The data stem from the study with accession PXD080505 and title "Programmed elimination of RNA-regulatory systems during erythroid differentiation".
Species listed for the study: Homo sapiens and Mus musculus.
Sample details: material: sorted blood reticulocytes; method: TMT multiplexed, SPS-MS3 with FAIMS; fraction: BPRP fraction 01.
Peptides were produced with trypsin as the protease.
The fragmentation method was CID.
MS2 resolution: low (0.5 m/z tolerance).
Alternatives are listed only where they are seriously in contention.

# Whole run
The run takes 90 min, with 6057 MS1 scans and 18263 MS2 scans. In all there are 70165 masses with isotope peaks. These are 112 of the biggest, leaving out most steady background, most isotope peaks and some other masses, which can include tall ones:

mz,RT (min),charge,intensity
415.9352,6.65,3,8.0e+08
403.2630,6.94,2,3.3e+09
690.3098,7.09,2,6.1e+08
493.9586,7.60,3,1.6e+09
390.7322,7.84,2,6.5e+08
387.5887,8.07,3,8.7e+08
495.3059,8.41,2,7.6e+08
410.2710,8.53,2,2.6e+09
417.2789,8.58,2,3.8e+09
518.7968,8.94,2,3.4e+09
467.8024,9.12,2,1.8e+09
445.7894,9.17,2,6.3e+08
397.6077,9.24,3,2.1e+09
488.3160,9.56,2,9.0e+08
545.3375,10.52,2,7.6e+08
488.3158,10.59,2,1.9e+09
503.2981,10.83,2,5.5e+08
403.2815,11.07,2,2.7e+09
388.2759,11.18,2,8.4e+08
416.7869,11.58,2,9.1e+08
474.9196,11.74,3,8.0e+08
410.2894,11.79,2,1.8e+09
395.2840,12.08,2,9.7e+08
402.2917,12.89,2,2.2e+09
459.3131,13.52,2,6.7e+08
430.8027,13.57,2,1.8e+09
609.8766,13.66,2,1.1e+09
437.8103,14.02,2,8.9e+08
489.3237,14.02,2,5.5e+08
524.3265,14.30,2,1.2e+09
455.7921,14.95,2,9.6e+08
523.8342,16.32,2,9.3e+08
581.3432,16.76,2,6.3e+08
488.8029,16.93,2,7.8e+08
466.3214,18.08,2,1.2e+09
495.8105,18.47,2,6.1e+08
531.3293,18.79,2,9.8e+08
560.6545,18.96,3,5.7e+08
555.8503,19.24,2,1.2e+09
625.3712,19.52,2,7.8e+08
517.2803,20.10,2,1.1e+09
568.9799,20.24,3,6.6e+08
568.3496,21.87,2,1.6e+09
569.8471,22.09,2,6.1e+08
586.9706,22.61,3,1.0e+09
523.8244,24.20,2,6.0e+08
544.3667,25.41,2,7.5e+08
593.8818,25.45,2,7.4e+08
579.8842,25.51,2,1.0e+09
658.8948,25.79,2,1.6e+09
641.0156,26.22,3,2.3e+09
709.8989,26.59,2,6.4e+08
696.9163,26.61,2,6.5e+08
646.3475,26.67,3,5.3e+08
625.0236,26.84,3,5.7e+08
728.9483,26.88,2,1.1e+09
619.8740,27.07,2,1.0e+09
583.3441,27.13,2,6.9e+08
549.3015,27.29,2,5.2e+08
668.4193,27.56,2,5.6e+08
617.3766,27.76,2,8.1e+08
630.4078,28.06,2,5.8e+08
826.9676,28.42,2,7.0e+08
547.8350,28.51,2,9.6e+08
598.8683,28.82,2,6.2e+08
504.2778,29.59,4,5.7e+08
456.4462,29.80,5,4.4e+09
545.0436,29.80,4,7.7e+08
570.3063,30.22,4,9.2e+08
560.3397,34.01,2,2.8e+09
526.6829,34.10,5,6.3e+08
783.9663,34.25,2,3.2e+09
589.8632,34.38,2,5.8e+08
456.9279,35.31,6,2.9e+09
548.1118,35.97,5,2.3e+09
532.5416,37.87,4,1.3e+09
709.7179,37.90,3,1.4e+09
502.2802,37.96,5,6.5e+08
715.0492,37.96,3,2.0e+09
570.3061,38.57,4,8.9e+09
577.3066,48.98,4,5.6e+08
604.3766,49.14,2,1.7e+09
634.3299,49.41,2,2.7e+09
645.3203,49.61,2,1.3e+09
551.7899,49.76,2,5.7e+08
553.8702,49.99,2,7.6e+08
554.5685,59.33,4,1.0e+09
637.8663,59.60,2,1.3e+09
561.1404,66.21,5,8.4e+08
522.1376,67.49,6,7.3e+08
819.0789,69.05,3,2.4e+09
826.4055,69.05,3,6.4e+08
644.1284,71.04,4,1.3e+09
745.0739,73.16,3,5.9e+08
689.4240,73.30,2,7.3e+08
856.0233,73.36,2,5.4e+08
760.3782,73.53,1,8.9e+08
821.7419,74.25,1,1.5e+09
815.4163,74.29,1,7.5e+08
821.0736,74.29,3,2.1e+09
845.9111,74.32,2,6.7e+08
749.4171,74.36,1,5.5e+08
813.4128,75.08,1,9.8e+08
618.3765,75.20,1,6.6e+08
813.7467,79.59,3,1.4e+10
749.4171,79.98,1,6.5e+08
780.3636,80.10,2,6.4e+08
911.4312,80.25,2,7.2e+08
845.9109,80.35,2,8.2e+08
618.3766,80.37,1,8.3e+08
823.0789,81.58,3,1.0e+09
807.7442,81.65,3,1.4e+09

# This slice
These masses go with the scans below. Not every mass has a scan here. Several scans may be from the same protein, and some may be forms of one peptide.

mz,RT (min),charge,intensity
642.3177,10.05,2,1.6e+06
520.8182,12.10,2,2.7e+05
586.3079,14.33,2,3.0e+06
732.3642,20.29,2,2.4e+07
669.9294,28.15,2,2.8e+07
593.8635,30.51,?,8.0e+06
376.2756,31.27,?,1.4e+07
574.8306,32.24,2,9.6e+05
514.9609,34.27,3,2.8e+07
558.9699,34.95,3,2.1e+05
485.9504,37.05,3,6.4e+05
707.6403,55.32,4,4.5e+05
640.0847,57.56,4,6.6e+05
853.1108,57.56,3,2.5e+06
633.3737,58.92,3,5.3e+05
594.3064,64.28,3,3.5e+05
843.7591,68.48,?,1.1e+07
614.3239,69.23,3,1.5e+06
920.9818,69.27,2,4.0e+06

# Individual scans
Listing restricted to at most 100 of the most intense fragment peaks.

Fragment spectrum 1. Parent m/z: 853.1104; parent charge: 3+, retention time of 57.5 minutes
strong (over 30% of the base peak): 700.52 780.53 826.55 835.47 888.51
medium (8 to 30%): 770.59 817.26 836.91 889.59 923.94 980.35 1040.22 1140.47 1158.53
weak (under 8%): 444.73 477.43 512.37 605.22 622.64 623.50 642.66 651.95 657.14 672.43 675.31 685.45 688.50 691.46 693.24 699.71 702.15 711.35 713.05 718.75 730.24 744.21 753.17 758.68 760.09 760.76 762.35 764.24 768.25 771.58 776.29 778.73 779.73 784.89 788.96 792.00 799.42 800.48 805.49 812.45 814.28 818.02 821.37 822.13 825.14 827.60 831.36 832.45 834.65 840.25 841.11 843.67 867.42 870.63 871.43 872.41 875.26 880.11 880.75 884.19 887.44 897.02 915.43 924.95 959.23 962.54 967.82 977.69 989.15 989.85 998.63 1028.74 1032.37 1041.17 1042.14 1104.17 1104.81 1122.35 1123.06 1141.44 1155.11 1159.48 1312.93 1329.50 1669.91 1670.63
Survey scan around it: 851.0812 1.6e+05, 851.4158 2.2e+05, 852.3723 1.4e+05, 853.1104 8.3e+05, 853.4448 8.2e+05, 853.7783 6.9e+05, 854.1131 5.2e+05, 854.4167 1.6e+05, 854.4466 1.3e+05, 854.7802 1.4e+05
Top hit: TFTETMSSLC(cam)PGK(tmt)PWQTK(tmt) [99%]
Protein: MYG1 exonuclease (Myg1, Q9JK81)
Peak annotations: 477.43 [y2], 623.50 [y6++], 651.95 [y7++], 693.24 [b6-H2O], 700.52 [y8++], 711.35 [b6], 770.59 [y16+++], 780.53 [y9++], 826.55 [b13-H2O++], 835.47 [b13++], 836.91 [y10++], 880.75 [y11++], 888.51 [y5], 889.59 [y5 iso1], 923.94 [y12++], 980.35 [b9-H2O or y13-H2O++], 989.85 [y13++], 998.63 [b9], 1040.22 [y14++], 1104.81 [y15++], 1140.47 [b10-H2O], 1141.44 [b10-H2O iso1], 1155.11 [y16++], 1158.53 [b10], 1159.48 [b10 iso1], 1669.91 [b13]

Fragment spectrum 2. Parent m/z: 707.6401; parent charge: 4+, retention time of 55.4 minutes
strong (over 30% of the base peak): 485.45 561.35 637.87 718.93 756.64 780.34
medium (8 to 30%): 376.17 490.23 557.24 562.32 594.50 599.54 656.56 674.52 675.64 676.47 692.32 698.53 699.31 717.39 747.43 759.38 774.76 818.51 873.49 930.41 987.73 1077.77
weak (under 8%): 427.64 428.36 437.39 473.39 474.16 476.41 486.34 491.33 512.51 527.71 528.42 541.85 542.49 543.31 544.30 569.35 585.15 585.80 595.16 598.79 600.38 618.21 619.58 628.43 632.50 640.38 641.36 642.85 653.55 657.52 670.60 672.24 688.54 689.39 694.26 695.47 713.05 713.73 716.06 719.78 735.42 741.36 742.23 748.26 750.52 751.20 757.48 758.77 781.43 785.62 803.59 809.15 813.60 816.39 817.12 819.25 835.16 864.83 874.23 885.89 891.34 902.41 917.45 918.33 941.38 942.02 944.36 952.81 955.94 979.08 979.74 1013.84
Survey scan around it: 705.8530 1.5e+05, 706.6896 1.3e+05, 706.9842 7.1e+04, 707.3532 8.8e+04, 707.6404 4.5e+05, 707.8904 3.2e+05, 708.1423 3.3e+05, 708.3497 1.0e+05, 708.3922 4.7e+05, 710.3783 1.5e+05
Top hit: (tmt)-EATSVHDLNDK(tmt)LENEIANK(tmt) [99%]
Protein: Liprin-alpha 1 (Ppfia1, B8QI33)
Peak annotations: 376.17 [y1], 485.45 [b7++], 490.23 [y2], 491.33 [y2 iso1], 557.24 [b11+++], 561.35 [y3], 562.32 [y3 iso1], 637.87 [b13+++], 656.56 [b10++], 674.52 [y4], 699.31 [b5-H2O], 717.39 [b5], 718.93 [b15+++], 756.64 [b16+++], 759.38 [y9++], 780.34 [b17+++], 873.49 [y11++], 917.45 [y6], 918.33 [y6 iso1], 930.41 [y12++], 987.73 [y13++], 1077.77 [b15++]

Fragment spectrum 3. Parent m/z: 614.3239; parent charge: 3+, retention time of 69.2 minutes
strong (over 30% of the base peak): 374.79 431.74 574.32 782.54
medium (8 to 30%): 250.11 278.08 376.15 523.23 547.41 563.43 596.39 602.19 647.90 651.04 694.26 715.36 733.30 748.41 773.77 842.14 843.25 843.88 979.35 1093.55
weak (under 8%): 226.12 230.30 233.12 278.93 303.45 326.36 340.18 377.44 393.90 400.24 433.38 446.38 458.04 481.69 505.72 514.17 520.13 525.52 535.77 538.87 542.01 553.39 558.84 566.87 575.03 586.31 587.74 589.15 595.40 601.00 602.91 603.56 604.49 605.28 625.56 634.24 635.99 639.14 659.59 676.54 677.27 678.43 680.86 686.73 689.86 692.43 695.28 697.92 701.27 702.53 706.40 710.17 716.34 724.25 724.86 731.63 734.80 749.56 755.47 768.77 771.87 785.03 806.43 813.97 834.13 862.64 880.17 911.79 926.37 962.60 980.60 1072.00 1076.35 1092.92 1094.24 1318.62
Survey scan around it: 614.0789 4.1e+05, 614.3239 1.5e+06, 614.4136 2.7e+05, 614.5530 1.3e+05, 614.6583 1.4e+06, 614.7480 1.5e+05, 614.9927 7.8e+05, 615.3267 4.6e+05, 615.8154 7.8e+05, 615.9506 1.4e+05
Top hit: NYPATFWVNPQFK(tmt) [99%]
Protein: Calpain-1 catalytic subunit (Capn1, O35350)
Peak annotations: 250.11 [a2], 278.08 [b2], 374.79 [y4++], 376.15 [y1], 431.74 [b7-H2O++ or y5++], 523.23 [y2], 547.41 [b9++], 574.32 [y7++], 647.90 [y8++], 694.26 [b6], 695.28 [b6 iso1], 733.30 [b12++], 748.41 [y4], 749.56 [y4 iso1], 782.54 [y11++], 979.35 [b8], 1093.55 [b9], 1318.62 [b11]

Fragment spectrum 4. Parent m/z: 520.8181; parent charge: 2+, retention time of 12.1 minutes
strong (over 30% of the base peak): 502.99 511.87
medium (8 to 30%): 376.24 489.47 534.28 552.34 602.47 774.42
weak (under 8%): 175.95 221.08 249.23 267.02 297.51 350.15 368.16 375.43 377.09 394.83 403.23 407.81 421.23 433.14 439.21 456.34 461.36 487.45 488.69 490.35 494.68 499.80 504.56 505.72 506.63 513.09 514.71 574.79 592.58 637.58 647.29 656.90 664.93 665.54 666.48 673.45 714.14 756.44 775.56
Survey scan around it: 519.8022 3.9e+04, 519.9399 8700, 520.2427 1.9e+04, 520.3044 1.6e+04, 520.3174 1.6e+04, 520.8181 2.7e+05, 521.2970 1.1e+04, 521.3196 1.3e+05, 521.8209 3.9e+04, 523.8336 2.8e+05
Top hit: EHTALLK(tmt) [99%]
Protein: Large ribosomal subunit protein eL33 (Rpl35a, O55142)
Peak annotations: 249.23 [b2-H2O], 267.02 [b2], 368.16 [b3], 376.24 [y1], 377.09 [y1 iso1], 421.23 [b4-H2O], 489.47 [y2], 490.35 [y2 iso1], 511.87 [precursor-H2O++], 534.28 [b5-H2O], 552.34 [b5], 602.47 [y3], 647.29 [b6-H2O], 665.54 [b6], 666.48 [b6 iso1], 673.45 [y4], 774.42 [y5], 775.56 [y5 iso1]

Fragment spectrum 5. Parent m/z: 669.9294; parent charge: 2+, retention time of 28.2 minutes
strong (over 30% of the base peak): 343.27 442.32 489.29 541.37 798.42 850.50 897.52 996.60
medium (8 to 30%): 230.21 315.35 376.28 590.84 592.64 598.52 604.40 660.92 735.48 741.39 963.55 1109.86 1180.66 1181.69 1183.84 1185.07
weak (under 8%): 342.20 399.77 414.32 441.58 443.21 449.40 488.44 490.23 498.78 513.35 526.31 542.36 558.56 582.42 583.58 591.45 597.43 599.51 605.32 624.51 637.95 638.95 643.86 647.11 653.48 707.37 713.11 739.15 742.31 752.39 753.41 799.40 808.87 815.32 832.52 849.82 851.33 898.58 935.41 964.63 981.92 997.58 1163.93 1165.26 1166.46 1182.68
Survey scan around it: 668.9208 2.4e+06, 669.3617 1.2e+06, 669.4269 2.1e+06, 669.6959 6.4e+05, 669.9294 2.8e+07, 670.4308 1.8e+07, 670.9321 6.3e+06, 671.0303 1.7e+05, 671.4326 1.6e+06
Top hit: (tmt)-LVVGHDLK(tmt) [99%]
Protein: Interferon-stimulated gene 20 kDa protein (Isg20, Q9JL16)
Peak annotations: 315.35 [a1], 343.27 [b1], 376.28 [y1], 414.32 [a2], 442.32 [b2], 443.21 [b2 iso1], 449.40 [y6++], 489.29 [y2], 490.23 [y2 iso1], 498.78 [y7++], 513.35 [a3], 541.37 [b3], 542.36 [b3 iso1], 598.52 [b4], 599.51 [b4 iso1], 604.40 [y3], 605.32 [y3 iso1], 660.92 [precursor-H2O++], 735.48 [b5], 741.39 [y4], 742.31 [y4 iso1], 798.42 [y5], 799.40 [y5 iso1], 850.50 [b6], 851.33 [b6 iso1], 897.52 [y6], 898.58 [y6 iso1], 963.55 [b7], 964.63 [b7 iso1], 996.60 [y7], 997.58 [y7 iso1]

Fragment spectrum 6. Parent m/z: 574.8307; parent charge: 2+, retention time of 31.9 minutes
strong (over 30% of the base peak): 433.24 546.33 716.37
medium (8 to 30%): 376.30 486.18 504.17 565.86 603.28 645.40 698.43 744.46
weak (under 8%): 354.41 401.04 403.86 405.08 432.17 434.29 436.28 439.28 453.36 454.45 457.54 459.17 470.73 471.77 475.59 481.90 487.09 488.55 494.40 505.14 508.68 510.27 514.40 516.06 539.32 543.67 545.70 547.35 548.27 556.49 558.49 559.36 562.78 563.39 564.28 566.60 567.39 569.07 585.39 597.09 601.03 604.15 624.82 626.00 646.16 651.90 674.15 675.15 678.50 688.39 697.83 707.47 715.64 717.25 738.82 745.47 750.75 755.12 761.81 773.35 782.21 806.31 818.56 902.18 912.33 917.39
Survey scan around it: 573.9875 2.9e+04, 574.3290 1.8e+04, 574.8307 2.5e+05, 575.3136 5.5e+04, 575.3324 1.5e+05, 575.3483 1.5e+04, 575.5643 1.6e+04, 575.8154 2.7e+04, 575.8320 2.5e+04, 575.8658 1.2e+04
Top hit: DMGTVVLGK(tmt) [99%]
Protein: Eukaryotic peptide chain release factor GTP-binding subunit ERF3A (Gspt1, Q8R050) (or a close relative)
Peak annotations: 376.30 [y1], 405.08 [b4], 433.24 [y2], 434.29 [y2 iso1], 486.18 [b5-H2O], 487.09 [b5-H2O iso1], 504.17 [b5], 505.14 [b5 iso1], 546.33 [y3], 547.35 [y3 iso1], 565.86 [precursor-H2O++], 603.28 [b6], 604.15 [b6 iso1], 645.40 [y4], 688.39 [a7], 698.43 [b7-H2O], 716.37 [b7], 717.25 [b7 iso1], 744.46 [y5], 745.47 [y5 iso1], 773.35 [b8]

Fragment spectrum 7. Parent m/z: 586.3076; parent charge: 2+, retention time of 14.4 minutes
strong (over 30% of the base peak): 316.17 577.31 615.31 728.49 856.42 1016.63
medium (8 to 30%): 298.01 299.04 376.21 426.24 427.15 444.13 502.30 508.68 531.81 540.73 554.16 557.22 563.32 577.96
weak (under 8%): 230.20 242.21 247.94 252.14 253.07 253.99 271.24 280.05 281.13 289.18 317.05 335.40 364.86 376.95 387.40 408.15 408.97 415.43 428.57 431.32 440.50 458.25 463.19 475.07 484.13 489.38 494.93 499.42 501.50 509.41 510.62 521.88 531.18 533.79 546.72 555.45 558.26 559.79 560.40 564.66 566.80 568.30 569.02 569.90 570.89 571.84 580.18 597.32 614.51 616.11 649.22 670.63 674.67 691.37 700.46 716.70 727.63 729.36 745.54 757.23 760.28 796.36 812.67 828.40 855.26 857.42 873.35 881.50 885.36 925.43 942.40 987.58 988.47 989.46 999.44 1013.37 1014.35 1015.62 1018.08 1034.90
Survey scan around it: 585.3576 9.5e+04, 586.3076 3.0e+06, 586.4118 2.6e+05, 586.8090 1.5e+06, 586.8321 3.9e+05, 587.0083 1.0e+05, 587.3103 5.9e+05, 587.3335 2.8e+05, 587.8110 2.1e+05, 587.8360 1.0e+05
Top hit: (tmt)-GGASIIQC(cam)H [99%]
Protein: WD repeat-containing protein 48 (Wdr48, Q8BH57)
Peak annotations: 298.01 [y2-H2O], 316.17 [y2 or a2], 426.24 [y3-H2O], 427.15 [y3-NH3], 444.13 [y3], 502.30 [b4], 557.22 [y4], 558.26 [y4 iso1], 577.31 [precursor-H2O++], 597.32 [b5-H2O], 615.31 [b5], 616.11 [b5 iso1], 700.46 [a6], 728.49 [b6], 729.36 [b6 iso1], 828.40 [y7], 856.42 [b7], 857.42 [b7 iso1], 999.44 [b8-NH3], 1016.63 [b8]

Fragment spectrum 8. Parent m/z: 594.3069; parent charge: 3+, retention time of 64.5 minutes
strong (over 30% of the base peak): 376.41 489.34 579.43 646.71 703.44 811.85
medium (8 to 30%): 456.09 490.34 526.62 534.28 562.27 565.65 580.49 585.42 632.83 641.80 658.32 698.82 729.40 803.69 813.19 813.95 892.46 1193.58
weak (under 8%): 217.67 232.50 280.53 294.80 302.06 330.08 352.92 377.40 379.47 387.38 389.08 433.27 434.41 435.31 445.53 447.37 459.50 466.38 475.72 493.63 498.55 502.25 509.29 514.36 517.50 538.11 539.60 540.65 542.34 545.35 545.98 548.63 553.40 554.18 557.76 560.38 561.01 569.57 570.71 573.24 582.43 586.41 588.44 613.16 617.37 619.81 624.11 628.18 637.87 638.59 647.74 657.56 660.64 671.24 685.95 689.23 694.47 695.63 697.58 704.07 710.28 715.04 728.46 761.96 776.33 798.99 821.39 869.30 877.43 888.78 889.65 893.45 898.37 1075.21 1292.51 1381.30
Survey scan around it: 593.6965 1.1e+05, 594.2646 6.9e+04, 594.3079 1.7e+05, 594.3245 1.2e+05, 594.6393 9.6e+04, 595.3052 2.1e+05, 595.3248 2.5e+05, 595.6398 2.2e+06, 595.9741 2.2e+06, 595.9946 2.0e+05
Top hit: DTNNNVAYWDVLK(tmt) [99%]
Protein: WD repeat-containing protein 48 (Wdr48, Q8BH57)
Peak annotations: 376.41 [y1], 377.40 [y1 iso1], 489.34 [y2], 490.34 [y2 iso1], 526.62 [y6++], 562.27 [y7++], 646.71 [b11++], 658.32 [b6], 703.44 [y4 or b12++], 729.40 [b7], 889.65 [y5], 892.46 [b8], 893.45 [b8 iso1], 1193.58 [b10]

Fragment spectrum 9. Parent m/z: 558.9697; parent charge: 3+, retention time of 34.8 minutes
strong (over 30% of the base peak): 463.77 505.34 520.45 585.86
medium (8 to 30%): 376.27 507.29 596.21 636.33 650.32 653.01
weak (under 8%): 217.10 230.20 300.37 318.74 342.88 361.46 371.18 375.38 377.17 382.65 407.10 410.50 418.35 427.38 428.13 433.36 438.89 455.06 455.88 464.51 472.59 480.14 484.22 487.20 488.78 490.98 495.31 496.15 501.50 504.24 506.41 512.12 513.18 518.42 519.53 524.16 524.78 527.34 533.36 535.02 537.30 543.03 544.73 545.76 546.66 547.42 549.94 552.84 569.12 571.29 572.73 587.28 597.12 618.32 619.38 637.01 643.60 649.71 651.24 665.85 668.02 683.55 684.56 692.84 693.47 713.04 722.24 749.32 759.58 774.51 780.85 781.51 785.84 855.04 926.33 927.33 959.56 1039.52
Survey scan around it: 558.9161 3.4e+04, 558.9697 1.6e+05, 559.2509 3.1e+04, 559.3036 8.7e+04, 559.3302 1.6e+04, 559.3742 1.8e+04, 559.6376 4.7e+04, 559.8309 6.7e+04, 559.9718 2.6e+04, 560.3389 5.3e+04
Top hit: (tmt)-EPAPC(cam)AALMEK(tmt) [99%]
Protein: Protein HGH1 homolog (Hgh1, Q8C3I8)
Peak annotations: 318.74 [y3++], 375.38 [y4++], 376.27 [y1], 377.17 [y1 iso1], 463.77 [b7++], 505.34 [y2], 506.41 [y2 iso1], 520.45 [b8++], 527.34 [b3], 585.86 [b9++], 618.32 [y3-H2O], 619.38 [y3-NH3], 636.33 [y3], 749.32 [y4], 926.33 [b7], 927.33 [b7 iso1], 1039.52 [b8]

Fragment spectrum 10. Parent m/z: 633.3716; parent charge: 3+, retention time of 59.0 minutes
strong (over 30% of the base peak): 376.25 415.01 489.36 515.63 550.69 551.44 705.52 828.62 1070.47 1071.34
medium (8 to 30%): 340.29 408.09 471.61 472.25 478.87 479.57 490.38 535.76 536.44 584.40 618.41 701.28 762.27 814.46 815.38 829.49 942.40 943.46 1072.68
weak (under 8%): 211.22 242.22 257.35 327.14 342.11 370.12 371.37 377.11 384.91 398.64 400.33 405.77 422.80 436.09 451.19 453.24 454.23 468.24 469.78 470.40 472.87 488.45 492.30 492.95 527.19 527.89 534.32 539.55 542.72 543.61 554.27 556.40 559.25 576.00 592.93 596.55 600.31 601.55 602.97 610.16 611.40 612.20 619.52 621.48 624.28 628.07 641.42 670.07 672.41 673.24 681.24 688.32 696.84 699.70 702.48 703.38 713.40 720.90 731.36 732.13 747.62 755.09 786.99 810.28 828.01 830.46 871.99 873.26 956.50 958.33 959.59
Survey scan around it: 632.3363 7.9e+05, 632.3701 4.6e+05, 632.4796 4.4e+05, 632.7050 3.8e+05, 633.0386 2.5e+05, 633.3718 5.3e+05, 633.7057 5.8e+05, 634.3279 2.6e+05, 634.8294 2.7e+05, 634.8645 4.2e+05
Top hit: (tmt)-QVDELQQPLELK(tmt) [99%]
Protein: Signal transducer and activator of transcription 2 (Stat2, Q9WVL2)
Peak annotations: 376.25 [y1], 377.11 [y1 iso1], 415.01 [y5++], 471.61 [b6++], 478.87 [y6++], 489.36 [y2], 490.38 [y2 iso1], 535.76 [b7++], 554.27 [b3-H2O], 584.40 [b8++], 618.41 [y3], 619.52 [y3 iso1], 701.28 [b4], 702.48 [b4 iso1], 705.52 [b10++], 814.46 [b5], 815.38 [b5 iso1], 828.62 [y5], 829.49 [y5 iso1], 942.40 [b6], 943.46 [b6 iso1], 956.50 [y6], 1070.47 [b7], 1071.34 [b7 iso1]

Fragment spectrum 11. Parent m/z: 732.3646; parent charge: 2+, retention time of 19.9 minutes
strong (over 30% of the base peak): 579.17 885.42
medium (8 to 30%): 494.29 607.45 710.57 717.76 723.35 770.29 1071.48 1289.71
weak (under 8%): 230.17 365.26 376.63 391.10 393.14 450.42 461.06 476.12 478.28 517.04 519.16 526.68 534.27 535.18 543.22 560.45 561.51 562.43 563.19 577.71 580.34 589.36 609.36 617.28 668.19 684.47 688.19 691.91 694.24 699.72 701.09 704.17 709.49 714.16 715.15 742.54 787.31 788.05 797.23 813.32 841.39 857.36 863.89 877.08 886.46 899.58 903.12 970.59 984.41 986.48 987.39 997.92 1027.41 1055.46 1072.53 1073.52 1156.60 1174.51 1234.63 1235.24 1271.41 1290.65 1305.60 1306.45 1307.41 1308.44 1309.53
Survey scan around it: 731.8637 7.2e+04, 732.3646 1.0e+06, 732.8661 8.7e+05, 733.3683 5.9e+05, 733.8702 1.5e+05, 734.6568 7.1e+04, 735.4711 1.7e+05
Top hit: (tmt)-YTIYDTSTDR [99%]
Protein: Interferon-stimulated gene 20 kDa protein (Isg20, Q9JL16)
Peak annotations: 365.26 [a1], 393.14 [b1], 478.28 [y4], 494.29 [b2], 579.17 [y5], 580.34 [y5 iso1], 607.45 [b3], 694.24 [y6], 723.35 [precursor-H2O++], 770.29 [b4], 857.36 [y7], 885.42 [b5], 886.46 [b5 iso1], 986.48 [b6], 987.39 [b6 iso1], 1071.48 [y9], 1072.53 [y9 iso1], 1073.52 [b7], 1174.51 [b8], 1289.71 [b9], 1290.65 [b9 iso1]

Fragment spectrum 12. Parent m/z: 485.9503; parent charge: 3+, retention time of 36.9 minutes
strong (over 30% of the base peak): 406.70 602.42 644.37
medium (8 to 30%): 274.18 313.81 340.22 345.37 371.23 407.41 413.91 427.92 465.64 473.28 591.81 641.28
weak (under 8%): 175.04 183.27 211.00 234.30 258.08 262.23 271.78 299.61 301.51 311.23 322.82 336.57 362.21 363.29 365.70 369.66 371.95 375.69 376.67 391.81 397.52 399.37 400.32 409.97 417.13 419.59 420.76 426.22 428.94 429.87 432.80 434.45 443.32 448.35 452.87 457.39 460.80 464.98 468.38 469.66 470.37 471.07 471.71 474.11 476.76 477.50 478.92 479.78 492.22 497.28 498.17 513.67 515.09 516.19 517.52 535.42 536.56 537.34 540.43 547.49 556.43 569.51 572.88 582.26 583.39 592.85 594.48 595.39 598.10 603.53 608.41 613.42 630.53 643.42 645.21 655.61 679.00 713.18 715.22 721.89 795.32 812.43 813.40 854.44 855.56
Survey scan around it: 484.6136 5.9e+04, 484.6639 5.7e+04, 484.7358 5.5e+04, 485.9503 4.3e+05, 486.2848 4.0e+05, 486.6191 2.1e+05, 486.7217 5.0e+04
Top hit: (tmt)-LATEPLEQAVR [99%]
Protein: Cysteine--tRNA ligase, cytoplasmic (Cars1, Q9ER72)
Peak annotations: 175.04 [y1], 274.18 [y2], 345.37 [y3], 371.23 [b5++], 406.70 [y7++], 427.92 [b6++], 473.28 [y4], 474.11 [y4 iso1], 497.28 [b3-H2O], 498.17 [b3-H2O iso1], 591.81 [b9++], 602.42 [y5], 603.53 [y5 iso1], 641.28 [b10++], 644.37 [b4], 645.21 [b4 iso1], 812.43 [y7], 813.40 [y7 iso1], 854.44 [b6], 855.56 [b6 iso1]

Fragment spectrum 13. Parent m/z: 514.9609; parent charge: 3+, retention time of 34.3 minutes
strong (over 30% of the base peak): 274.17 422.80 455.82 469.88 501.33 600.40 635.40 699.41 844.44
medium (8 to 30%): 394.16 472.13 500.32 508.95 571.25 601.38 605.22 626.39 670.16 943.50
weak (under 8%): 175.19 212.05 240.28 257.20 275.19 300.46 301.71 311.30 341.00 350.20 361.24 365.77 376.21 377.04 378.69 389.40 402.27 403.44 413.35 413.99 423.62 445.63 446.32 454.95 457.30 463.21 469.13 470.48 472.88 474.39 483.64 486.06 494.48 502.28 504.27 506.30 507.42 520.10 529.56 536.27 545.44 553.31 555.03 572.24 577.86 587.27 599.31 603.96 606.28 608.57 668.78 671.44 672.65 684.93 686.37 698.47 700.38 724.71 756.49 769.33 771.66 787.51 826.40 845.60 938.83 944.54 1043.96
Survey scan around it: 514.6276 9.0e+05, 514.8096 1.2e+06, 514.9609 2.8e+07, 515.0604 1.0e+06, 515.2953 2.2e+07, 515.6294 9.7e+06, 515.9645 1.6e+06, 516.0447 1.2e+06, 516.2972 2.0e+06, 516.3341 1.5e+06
Top hit: (tmt)-TAVVVGT(-h2o)VTDDVR [85%]
Protein: Large ribosomal subunit protein eL18 (Rpl18, P35980)
Peak annotations: 175.19 [y1], 257.20 [y2-NH3], 274.17 [y2], 394.16 [y7++], 422.80 [y8++], 469.88 [b8++], 472.13 [y9++], 501.33 [b3], 502.28 [b3 iso1], 504.27 [y4], 508.95 [precursor-H2O+++], 571.25 [y11++], 577.86 [b10++], 600.40 [b4], 601.38 [b4 iso1], 605.22 [y5], 606.28 [y5 iso1], 626.39 [b11-H2O++], 635.40 [b11++], 684.93 [b12++], 699.41 [b5], 700.38 [b5 iso1], 756.49 [b6], 787.51 [y7], 826.40 [y8-H2O], 844.44 [y8], 845.60 [y8 iso1], 943.50 [y9], 944.54 [y9 iso1]

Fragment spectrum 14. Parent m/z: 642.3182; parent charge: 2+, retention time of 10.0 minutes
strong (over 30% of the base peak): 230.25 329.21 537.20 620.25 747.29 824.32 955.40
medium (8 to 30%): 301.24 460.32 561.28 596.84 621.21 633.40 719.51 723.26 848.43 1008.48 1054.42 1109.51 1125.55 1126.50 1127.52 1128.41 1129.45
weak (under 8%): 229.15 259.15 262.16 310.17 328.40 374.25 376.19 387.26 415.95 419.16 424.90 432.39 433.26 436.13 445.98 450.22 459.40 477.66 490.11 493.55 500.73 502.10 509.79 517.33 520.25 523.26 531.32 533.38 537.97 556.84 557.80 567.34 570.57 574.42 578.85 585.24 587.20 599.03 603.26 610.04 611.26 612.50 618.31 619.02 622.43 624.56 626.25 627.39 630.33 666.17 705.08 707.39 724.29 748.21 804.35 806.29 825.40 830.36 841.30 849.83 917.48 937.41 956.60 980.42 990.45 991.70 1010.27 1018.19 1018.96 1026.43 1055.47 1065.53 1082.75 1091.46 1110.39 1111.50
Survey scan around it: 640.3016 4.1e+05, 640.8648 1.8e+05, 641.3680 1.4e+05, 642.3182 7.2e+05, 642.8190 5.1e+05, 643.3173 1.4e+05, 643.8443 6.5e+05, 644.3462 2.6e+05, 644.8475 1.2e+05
Top hit: (tmt)-VMTGETC(cam)TR [99%]
Protein: Cytoplasmic tRNA 2-thiolation protein 2 (Ctu2, Q3U308)
Peak annotations: 259.15 [y2-NH3], 301.24 [a1], 329.21 [b1], 419.16 [y3-NH3], 436.13 [y3], 460.32 [b2], 520.25 [y4-NH3], 533.38 [a3], 537.20 [y4], 561.28 [b3], 618.31 [b4], 633.40 [precursor-H2O++], 666.17 [y5], 723.26 [y6], 724.29 [y6 iso1], 747.29 [b5], 748.21 [b5 iso1], 806.29 [y7-H2O], 824.32 [y7], 825.40 [y7 iso1], 830.36 [b6-H2O], 848.43 [b6], 937.41 [y8-H2O], 955.40 [y8], 980.42 [a7], 990.45 [b7-H2O], 1008.48 [b7], 1091.46 [b8-H2O], 1109.51 [b8], 1110.39 [b8 iso1]

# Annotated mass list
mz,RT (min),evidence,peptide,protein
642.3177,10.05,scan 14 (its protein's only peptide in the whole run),(tmt)-VMTGETC(cam)TR,Ctu2 (rests on one peptide)
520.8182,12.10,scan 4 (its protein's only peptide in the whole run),EHTALLK(tmt),Rpl35a (rests on one peptide)
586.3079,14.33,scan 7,(tmt)-GGASIIQC(cam)H,Wdr48
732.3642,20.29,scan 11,(tmt)-YTIYDTSTDR,Isg20
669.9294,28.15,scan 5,(tmt)-LVVGHDLK(tmt),Isg20
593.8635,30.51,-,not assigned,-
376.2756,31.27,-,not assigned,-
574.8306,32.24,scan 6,DMGTVVLGK(tmt),Gspt1 (or a close relative)
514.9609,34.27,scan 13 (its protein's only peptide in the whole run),(tmt)-TAVVVGT(-h2o)VTDDVR,Rpl18 (rests on one peptide)
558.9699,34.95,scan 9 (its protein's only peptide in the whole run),(tmt)-EPAPC(cam)AALMEK(tmt),Hgh1 (rests on one peptide)
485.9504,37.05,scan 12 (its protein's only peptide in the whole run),(tmt)-LATEPLEQAVR,Cars1 (rests on one peptide)
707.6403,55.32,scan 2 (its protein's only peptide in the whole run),(tmt)-EATSVHDLNDK(tmt)LENEIANK(tmt),Ppfia1 (rests on one peptide)
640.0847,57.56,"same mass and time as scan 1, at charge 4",TFTETMSSLC(cam)PGK(tmt)PWQTK(tmt),Myg1
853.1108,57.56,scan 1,TFTETMSSLC(cam)PGK(tmt)PWQTK(tmt),Myg1
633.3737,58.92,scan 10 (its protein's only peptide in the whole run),(tmt)-QVDELQQPLELK(tmt),Stat2 (rests on one peptide)
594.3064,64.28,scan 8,DTNNNVAYWDVLK(tmt),Wdr48
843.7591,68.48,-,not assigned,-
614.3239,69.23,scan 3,NYPATFWVNPQFK(tmt),Capn1
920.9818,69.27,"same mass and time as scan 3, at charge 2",NYPATFWVNPQFK(tmt),Capn1

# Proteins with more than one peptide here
- Scans 5 and 11: 2 peptides of Interferon-stimulated gene 20 kDa protein (Isg20, Q9JL16). These scans cover residues 85-92 and 105-114 of its 300 residues.
- Scans 7 and 8: 2 peptides of WD repeat-containing protein 48 (Wdr48, Q8BH57). These scans cover residues 359-367 and 379-391 of its 676 residues.